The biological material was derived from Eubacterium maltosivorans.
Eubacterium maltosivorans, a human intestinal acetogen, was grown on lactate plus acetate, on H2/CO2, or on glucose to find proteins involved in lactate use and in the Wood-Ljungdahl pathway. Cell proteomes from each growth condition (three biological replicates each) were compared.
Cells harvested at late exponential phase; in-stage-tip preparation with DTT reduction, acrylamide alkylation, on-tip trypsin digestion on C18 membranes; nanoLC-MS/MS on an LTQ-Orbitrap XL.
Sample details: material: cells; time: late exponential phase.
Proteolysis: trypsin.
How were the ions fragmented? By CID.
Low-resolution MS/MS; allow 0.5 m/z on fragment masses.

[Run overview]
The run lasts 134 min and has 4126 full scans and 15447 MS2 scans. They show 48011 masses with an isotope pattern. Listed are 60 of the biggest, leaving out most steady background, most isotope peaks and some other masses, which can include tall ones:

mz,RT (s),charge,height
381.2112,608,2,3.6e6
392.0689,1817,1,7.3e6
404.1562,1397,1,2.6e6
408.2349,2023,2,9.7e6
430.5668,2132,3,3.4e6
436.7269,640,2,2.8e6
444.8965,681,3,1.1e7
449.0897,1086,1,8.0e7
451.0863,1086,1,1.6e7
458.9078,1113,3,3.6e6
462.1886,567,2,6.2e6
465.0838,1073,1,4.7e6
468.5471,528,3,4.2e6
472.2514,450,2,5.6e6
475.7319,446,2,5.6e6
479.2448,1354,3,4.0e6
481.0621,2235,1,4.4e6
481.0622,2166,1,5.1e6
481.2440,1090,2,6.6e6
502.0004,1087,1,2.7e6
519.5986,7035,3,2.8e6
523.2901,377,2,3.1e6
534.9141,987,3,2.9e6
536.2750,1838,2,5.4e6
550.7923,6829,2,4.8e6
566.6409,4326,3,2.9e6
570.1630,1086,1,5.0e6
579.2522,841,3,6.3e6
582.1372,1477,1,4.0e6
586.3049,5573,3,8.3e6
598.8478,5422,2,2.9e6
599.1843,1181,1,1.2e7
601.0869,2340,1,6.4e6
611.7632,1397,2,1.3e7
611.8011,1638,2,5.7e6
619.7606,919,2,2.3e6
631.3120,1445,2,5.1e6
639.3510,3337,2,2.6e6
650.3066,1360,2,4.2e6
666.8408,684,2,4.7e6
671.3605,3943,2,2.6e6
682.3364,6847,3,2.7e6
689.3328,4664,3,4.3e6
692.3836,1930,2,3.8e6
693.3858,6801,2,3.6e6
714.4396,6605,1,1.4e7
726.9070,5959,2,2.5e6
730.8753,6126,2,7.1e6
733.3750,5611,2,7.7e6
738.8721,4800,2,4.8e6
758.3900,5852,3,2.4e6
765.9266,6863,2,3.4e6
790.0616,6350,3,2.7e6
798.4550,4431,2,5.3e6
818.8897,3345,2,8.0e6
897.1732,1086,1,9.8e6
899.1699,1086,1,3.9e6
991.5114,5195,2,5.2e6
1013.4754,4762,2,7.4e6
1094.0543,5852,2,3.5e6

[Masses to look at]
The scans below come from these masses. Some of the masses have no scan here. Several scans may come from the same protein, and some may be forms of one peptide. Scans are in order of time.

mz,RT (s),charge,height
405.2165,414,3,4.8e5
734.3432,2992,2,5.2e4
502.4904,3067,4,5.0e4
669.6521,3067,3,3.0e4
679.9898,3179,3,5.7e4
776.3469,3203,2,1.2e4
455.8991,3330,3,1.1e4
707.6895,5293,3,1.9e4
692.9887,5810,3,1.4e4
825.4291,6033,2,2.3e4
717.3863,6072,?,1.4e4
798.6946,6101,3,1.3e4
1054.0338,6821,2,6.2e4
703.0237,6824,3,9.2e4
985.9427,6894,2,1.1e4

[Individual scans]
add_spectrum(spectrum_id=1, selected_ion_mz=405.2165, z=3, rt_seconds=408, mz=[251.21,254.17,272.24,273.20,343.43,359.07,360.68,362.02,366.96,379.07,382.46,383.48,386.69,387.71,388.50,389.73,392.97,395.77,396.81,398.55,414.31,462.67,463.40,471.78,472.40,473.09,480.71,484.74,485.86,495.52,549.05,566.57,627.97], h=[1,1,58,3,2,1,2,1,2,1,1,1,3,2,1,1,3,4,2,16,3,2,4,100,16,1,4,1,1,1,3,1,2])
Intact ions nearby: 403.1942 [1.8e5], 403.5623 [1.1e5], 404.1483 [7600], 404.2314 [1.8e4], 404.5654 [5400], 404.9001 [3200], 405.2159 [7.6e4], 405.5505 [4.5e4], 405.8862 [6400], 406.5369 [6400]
Match: DAKPVMGKDPR
Probability: 50%
Competing matches: something else [50%]
Protein: Elongation factor G (fusA, A0A4P9CBN8), if the peptide is right
What each peak is: 471.78 is b9²⁺ | 272.24 is y2 | 414.31 is b8²⁺

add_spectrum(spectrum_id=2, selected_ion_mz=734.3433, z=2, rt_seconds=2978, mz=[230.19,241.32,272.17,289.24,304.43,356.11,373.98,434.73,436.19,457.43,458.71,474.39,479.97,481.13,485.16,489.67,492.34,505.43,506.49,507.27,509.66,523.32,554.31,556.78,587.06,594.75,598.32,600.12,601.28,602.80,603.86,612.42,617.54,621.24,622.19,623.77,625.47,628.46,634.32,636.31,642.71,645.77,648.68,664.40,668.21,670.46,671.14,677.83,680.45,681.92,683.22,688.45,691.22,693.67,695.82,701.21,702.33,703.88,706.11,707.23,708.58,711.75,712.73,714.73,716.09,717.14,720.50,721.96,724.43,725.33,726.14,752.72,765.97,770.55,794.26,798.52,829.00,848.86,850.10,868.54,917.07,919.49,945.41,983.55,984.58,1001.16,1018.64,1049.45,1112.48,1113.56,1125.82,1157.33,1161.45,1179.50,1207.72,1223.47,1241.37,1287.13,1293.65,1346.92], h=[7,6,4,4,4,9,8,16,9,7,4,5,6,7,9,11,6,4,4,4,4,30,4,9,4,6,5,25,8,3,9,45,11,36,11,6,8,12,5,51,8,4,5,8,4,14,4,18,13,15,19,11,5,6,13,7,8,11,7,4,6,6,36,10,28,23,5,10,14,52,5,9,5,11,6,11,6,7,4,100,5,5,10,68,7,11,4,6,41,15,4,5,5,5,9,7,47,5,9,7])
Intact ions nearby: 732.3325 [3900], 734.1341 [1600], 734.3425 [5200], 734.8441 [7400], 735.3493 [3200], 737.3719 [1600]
Match: LIEEDPTM[Oxidation]SFNR
Probability: 99%
Protein: Elongation factor G (fusA, A0A4P9CBN8)
What each peak is: 868.54 is y7 | 983.55 is y8 | 725.33 is parent-H2O²⁺ | 1241.37 is y10 | 612.42 is y10-H2O²⁺ | 1112.48 is y9 | 621.24 is y10²⁺ | 523.32 is y4 | 600.12 is b5 | 677.83 is y11²⁺ | 434.73 is y7²⁺ | 1113.56 is y9+i | 670.46 is y5 | 798.52 is b7 | 945.41 is b8 | 436.19 is y3 | 556.78 is y9²⁺ | 356.11 is b3 | 485.16 is b4 | 1293.65 is b11 | 601.28 is b5+i | 1223.47 is y10-H2O | 457.43 is a4 | 984.58 is y8+i | 492.34 is y8²⁺ | 1179.50 is b10 | 1161.45 is b10-H2O | 289.24 is y2 | 272.17 is y2-NH3

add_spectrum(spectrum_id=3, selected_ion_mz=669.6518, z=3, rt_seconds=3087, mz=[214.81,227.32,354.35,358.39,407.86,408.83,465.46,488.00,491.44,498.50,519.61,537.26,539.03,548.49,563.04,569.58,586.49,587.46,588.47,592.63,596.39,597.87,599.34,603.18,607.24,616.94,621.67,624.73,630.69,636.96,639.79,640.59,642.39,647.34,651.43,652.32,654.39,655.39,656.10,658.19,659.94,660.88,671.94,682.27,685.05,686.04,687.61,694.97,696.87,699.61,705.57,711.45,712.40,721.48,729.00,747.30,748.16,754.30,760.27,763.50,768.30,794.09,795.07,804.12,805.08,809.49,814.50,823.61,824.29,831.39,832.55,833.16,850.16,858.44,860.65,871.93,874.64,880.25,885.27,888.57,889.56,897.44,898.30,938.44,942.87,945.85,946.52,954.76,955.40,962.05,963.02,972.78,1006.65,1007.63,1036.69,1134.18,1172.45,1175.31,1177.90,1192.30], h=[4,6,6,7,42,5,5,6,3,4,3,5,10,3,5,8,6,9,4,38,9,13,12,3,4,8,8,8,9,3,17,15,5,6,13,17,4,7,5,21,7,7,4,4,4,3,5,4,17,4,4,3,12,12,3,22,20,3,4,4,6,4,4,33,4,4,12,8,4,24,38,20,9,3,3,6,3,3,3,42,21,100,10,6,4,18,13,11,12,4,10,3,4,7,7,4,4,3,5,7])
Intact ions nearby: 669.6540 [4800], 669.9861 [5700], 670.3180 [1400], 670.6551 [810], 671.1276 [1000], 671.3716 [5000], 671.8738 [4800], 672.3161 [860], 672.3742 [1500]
Match: VDEGNTLSDFDPEEKRR
Probability: 99%
Protein: Elongation factor G (fusA, A0A4P9CBN8)
What each peak is: 407.86 is y6²⁺ | 832.55 is y14²⁺ | 804.12 is y13²⁺ | 747.30 is y12²⁺ | 639.79 is y10²⁺ | 814.50 is y6 | 712.40 is b7-NH3 | 599.34 is b6-NH3 | 954.76 is y16²⁺ | 539.03 is y8²⁺ | 596.39 is y9²⁺ | 587.46 is y9-H2O²⁺

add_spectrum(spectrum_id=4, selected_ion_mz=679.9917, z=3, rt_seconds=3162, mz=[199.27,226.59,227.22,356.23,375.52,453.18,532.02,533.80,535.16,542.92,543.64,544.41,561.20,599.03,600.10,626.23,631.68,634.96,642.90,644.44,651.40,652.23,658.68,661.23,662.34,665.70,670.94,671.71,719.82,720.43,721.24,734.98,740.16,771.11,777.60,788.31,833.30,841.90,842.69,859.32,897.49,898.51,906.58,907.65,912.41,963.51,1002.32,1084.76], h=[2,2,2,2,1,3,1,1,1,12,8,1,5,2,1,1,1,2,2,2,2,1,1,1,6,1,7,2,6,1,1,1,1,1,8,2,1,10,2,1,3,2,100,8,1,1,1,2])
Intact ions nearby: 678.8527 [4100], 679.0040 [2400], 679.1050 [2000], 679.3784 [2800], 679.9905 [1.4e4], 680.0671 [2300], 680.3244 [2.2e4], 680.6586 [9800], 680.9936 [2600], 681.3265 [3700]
Compared with scan 2, the neutral mass is about 570.28 Da heavier. Shifted by that mass, divided by the ion's charge: scan 2's y7²⁺ to 719.82 (y12²⁺ here), y8²⁺ to 777.60 (y13²⁺ here), y9²⁺ to 841.90 (y14²⁺ here), y10²⁺ to 906.58 (y15²⁺ here).
Match: LIEEDPTMSFNRNNETK
Probability: 90%
Protein: Elongation factor G (fusA, A0A4P9CBN8)
What each peak is: 906.58 is y15²⁺ | 841.90 is y14²⁺ | 777.60 is y13²⁺ | 662.34 is y11-H2O²⁺ | 719.82 is y12²⁺ | 897.49 is y15-H2O²⁺ | 227.22 is b2 | 199.27 is a2

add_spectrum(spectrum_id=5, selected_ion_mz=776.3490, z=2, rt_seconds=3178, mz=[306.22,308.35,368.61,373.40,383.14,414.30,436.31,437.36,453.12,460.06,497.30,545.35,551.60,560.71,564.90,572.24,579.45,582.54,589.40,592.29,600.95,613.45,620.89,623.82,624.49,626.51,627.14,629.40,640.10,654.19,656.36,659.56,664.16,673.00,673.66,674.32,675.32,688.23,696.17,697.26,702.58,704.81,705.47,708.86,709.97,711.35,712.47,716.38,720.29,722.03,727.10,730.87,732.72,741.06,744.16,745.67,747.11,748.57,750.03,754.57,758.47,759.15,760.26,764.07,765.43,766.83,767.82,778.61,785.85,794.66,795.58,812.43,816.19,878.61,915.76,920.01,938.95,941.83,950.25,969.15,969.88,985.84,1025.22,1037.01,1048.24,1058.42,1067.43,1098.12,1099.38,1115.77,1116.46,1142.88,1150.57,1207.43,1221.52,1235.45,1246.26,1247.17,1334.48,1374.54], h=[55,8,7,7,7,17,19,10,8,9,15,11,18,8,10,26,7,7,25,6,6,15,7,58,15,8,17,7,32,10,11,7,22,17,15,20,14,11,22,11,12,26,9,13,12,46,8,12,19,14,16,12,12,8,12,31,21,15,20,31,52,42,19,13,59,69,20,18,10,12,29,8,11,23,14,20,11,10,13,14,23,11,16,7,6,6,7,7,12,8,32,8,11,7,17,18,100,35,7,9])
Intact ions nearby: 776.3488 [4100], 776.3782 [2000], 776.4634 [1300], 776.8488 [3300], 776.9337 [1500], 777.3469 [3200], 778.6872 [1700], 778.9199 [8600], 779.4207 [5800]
Match: MC[Propionamide]PEAAITVEKC[Propionamide]D
Probability: 99%
Protein: 4Fe-4S dicluster domain-containing protein (CPZ25_019415, A0A4P9CCI3)
What each peak is: 765.43 is y6 | 623.82 is y11²⁺ | 306.22 is b2 | 1116.46 is b10 | 878.61 is y7 | 664.16 is y5 | 674.32 is b6 | 436.31 is y3 | 656.36 is b6-H2O | 308.35 is y2 | 383.14 is y6²⁺

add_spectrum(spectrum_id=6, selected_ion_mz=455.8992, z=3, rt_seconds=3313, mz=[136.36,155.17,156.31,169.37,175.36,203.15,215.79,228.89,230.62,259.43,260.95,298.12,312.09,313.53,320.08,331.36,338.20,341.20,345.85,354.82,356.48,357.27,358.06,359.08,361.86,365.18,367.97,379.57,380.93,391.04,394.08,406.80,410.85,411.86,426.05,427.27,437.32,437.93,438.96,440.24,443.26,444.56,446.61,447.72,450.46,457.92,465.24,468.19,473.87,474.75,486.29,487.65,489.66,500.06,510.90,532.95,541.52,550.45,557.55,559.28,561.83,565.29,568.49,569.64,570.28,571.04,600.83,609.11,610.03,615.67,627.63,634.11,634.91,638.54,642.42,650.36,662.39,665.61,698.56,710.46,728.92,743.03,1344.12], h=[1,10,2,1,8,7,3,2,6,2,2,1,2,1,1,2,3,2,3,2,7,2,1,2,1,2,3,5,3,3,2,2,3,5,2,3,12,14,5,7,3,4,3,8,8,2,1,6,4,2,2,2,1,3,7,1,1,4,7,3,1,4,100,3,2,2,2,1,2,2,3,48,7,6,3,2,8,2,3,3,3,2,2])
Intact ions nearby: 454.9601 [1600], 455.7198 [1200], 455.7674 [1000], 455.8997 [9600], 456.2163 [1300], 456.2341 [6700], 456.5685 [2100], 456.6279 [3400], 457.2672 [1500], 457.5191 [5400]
Match: VMDNLKEAFGNK
Probability: 95%
Protein: Elongation factor G (fusA, A0A4P9CBN8)
What each peak is: 568.49 is y10²⁺ | 634.11 is y11²⁺ | 203.15 is a2 | 510.90 is y9²⁺

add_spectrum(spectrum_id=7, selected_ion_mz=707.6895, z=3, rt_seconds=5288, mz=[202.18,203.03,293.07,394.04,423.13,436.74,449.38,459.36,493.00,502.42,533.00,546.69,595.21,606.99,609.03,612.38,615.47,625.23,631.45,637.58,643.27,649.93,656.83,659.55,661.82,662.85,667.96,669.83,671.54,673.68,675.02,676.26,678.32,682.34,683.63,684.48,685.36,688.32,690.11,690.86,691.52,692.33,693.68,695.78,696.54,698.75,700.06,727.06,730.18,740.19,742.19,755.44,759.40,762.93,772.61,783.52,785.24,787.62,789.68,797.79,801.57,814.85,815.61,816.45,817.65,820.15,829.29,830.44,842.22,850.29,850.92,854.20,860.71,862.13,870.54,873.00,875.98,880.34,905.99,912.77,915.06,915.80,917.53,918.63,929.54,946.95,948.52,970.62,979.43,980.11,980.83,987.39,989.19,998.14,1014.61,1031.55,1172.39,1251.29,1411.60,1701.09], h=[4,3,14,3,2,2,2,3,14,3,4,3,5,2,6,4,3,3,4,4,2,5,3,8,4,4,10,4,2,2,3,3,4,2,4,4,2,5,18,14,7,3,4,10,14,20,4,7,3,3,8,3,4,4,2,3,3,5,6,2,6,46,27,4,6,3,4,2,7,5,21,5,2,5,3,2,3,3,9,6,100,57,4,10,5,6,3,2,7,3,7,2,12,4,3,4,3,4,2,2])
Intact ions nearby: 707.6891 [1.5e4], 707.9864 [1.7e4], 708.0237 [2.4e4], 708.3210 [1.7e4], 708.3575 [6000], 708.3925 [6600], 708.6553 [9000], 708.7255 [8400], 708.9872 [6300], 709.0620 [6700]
Match: YEEAPAMISDKVVAEAQAAK
Probability: 90%
Protein: Elongation factor G (fusA, A0A4P9CBN8)
What each peak is: 915.06 is y18²⁺ | 814.85 is y16²⁺ | 850.92 is y17²⁺ | 293.07 is b2 | 493.00 is b4 | 667.96 is b12²⁺ | 905.99 is y18-H2O²⁺ | 688.32 is y7 | 1014.61 is y10 | 643.27 is b6-H2O

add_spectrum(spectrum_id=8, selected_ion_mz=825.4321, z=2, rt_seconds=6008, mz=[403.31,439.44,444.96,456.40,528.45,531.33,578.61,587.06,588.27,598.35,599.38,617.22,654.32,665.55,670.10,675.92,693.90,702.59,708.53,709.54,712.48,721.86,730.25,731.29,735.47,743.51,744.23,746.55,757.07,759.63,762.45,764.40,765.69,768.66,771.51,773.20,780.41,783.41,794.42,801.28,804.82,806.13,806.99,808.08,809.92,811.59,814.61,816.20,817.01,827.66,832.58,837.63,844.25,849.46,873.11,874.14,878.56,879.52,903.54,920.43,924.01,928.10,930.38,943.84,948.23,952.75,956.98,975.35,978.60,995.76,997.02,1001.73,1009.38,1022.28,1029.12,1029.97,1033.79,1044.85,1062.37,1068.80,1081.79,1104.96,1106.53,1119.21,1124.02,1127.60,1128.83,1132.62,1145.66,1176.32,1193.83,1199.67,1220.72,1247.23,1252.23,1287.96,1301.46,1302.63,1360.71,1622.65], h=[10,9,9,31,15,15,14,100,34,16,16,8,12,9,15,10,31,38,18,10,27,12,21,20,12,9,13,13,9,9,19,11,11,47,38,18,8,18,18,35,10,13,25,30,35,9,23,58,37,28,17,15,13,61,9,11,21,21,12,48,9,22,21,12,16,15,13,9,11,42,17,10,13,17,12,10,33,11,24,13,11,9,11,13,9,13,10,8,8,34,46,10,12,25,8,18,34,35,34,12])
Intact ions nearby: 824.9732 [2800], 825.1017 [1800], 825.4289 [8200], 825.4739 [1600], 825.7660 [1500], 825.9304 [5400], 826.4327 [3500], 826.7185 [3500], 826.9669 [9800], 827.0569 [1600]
Match: TTLTEALAFNGGAIDR
Probability: 99%
Protein: Elongation factor G (fusA, A0A4P9CBN8)
What each peak is: 849.46 is y8 | 816.20 is parent-H2O²⁺ | 920.43 is y9 | 801.28 is b8 | 1360.71 is b14 | 1176.32 is b12 | 1033.79 is y10 | 712.48 is b7-H2O | 1062.37 is b10 | 730.25 is b7 | 930.38 is b9-H2O | 783.41 is b8-H2O | 531.33 is y5 | 403.31 is y3 | 617.22 is b6

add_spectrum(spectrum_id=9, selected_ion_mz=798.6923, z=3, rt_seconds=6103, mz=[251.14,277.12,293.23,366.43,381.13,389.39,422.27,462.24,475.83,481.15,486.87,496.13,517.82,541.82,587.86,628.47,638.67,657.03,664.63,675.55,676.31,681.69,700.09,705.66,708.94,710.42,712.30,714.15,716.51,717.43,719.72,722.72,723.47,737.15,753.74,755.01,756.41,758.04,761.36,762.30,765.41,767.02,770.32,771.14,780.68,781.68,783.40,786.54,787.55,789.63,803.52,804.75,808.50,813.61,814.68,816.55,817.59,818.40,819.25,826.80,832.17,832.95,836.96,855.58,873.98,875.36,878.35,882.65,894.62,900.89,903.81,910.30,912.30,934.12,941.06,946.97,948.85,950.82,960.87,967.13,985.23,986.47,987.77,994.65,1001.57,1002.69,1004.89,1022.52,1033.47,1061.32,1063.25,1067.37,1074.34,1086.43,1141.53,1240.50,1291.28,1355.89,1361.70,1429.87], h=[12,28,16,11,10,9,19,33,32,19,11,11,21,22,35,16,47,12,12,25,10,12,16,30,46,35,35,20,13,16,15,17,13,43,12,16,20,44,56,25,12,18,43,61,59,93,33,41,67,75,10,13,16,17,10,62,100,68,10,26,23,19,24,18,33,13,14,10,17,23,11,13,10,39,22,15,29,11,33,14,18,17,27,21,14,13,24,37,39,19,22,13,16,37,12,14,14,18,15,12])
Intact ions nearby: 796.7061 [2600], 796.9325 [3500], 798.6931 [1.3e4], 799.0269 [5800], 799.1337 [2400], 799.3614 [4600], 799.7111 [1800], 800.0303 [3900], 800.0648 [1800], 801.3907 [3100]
Match: GEFEMEYVRYEEAPAMISDK
Probability: 99%
Protein: Elongation factor G (fusA, A0A4P9CBN8)
What each peak is: 817.59 is b13²⁺ | 781.68 is b12²⁺ | 761.36 is y7 | 462.24 is y4 | 705.66 is y12²⁺ | 762.30 is y7+i | 900.89 is y15²⁺ | 985.23 is b8 | 717.43 is b11²⁺ | 808.50 is b13-H2O²⁺ | 755.01 is y13²⁺ | 1067.37 is b18²⁺ | 1141.53 is b9

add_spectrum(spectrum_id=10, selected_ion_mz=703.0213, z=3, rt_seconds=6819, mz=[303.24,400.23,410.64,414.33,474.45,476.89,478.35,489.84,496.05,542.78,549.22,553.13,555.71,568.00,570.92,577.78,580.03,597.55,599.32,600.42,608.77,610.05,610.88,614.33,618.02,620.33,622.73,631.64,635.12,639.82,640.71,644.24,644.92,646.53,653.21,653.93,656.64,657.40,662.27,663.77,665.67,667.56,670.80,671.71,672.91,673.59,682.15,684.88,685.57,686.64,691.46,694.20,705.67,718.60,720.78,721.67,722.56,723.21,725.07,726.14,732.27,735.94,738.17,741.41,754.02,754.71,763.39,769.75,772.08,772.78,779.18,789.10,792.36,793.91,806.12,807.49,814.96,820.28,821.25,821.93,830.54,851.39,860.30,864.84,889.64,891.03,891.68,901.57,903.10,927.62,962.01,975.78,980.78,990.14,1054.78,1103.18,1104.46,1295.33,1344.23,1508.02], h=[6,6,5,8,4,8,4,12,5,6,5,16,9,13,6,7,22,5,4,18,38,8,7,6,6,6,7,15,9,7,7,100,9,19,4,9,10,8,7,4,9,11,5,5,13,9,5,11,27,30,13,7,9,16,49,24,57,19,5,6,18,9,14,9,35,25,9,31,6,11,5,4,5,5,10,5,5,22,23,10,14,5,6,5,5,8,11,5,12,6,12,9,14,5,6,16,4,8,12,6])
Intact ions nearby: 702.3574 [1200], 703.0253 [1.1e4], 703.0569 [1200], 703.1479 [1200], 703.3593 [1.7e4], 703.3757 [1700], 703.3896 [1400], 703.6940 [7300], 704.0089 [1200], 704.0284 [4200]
Match: GLQDC[Propionamide]MVEGVLAGYPVTGVK
Probability: 90%
Protein: Elongation factor G (fusA, A0A4P9CBN8)
What each peak is: 644.24 is b12²⁺ | 608.77 is b11²⁺ | 754.02 is b14²⁺ | 820.28 is y8 | 1103.18 is b10 | 980.78 is b19²⁺ | 672.91 is b13²⁺ | 903.10 is b17²⁺ | 635.12 is b12-H2O²⁺ | 763.39 is y7 | 410.64 is y8²⁺

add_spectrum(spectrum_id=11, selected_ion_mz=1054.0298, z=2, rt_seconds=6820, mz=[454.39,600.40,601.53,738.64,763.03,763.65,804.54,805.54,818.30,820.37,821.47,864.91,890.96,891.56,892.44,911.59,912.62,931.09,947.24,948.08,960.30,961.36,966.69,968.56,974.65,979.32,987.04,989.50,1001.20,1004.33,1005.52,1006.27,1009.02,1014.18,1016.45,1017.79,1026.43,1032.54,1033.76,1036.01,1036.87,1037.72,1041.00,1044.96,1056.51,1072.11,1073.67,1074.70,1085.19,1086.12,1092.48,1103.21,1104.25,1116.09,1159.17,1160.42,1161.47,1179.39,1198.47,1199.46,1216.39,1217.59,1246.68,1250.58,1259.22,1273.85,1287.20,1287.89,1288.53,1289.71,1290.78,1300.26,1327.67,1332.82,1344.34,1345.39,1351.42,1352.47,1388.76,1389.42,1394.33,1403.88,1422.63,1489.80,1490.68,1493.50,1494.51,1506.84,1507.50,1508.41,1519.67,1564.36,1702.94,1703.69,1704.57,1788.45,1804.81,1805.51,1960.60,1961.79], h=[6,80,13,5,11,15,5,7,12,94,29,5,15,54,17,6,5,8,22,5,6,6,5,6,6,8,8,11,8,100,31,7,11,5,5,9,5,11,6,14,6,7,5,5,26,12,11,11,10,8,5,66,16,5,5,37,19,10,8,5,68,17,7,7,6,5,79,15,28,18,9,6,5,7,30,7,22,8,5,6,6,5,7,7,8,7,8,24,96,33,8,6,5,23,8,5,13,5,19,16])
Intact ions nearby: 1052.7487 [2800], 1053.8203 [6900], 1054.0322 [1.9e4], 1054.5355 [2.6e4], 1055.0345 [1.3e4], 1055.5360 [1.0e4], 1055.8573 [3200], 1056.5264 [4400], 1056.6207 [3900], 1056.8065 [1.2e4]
Match: GLQDC[Propionamide]MVEGVLAGYPVTGVK
Probability: 99%
Protein: Elongation factor G (fusA, A0A4P9CBN8)
What each peak is: 1004.33 is y10 or b9 | 1507.50 is b14 | 820.37 is y8 | 600.40 is y6 | 1287.20 is b12 | 1216.39 is b11 | 1103.21 is b10 or y11 | 891.56 is y9 | 1160.42 is y12 | 1508.41 is b14+i | 1344.34 is b13 | 821.47 is y8+i | 1703.69 is b16 | 947.24 is b8 | 1161.47 is y12+i | 1960.60 is b19 | 892.44 is y9+i | 1961.79 is b19+i | 601.53 is y6+i | 1804.81 is b17 | 818.30 is b7 | 763.03 is y7 | 1085.19 is b10-H2O | 1519.67 is y15 | 987.04 is b9-NH3 | 1086.12 is b10-H2O+i | 1198.47 is b11-H2O | 1704.57 is b16+i | 1345.39 is b13+i | 948.08 is b8+i | 1388.76 is y14 | 1044.96 is parent-H2O²⁺

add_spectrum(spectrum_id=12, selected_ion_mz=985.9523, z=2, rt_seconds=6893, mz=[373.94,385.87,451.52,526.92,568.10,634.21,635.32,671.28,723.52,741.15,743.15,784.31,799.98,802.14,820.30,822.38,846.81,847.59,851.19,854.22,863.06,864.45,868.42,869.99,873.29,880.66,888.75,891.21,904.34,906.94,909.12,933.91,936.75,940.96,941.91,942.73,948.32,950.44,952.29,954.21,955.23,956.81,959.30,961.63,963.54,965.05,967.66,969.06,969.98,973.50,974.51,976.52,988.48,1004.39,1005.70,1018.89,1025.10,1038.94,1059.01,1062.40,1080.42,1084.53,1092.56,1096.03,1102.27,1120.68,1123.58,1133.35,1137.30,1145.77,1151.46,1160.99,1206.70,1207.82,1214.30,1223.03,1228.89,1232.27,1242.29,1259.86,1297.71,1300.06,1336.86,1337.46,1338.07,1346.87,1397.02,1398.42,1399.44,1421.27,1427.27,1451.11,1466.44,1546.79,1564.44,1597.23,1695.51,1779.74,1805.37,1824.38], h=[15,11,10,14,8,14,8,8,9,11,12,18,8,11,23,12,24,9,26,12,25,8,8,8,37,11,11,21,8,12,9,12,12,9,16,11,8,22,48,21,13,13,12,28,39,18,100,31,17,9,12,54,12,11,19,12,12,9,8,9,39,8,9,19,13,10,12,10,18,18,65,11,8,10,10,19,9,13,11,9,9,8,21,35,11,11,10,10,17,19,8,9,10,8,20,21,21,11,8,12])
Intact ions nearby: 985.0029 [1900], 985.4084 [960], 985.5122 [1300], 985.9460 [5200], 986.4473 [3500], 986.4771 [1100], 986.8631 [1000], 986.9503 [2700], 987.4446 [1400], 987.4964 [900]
Match: EMIMESVAQTSEDLMEK
Probability: 90%
Protein: Elongation factor G (fusA, A0A4P9CBN8)
What each peak is: 1151.46 is y10 | 976.52 is parent-H2O²⁺ | 952.29 is y8 | 1080.42 is y9 | 873.29 is b8-H2O | 1337.46 is y12 | 851.19 is y7 | 820.30 is b7 | 1695.51 is b15 | 891.21 is b8 | 1564.44 is b14 | 373.94 is b3 | 634.21 is b5 | 1102.27 is b10-H2O | 802.14 is b7-H2O | 1133.35 is y10-H2O | 1466.44 is y13

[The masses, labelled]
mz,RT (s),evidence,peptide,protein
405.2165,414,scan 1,DAKPVMGKDPR (uncertain),"fusA, if the peptide is right"
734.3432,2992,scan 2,LIEEDPTM[Oxidation]SFNR,fusA
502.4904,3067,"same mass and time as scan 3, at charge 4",VDEGNTLSDFDPEEKRR,fusA
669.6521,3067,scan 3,VDEGNTLSDFDPEEKRR,fusA
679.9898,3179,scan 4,LIEEDPTMSFNRNNETK,fusA
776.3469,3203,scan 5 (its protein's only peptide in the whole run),MC[Propionamide]PEAAITVEKC[Propionamide]D,4Fe-4S dicluster domain-containing protein (A0A4P9CCI3) (rests on one peptide)
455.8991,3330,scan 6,VMDNLKEAFGNK,fusA
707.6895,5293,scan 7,YEEAPAMISDKVVAEAQAAK,fusA
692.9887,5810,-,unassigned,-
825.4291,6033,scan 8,TTLTEALAFNGGAIDR,fusA
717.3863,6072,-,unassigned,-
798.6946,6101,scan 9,GEFEMEYVRYEEAPAMISDK,fusA
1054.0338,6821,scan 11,GLQDC[Propionamide]MVEGVLAGYPVTGVK,fusA
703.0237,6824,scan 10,GLQDC[Propionamide]MVEGVLAGYPVTGVK,fusA
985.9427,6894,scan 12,EMIMESVAQTSEDLMEK,fusA

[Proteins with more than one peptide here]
- Scans 2, 3, 4, 6, 7, 8, 9, 10, 11 and 12: 9 peptides of Elongation factor G (fusA, A0A4P9CBN8). These scans cover residues 23-38, 42-58, 146-157, 208-224, 425-441, 540-559 and 663-691 of its 694 residues. Scan 1 may belong here too.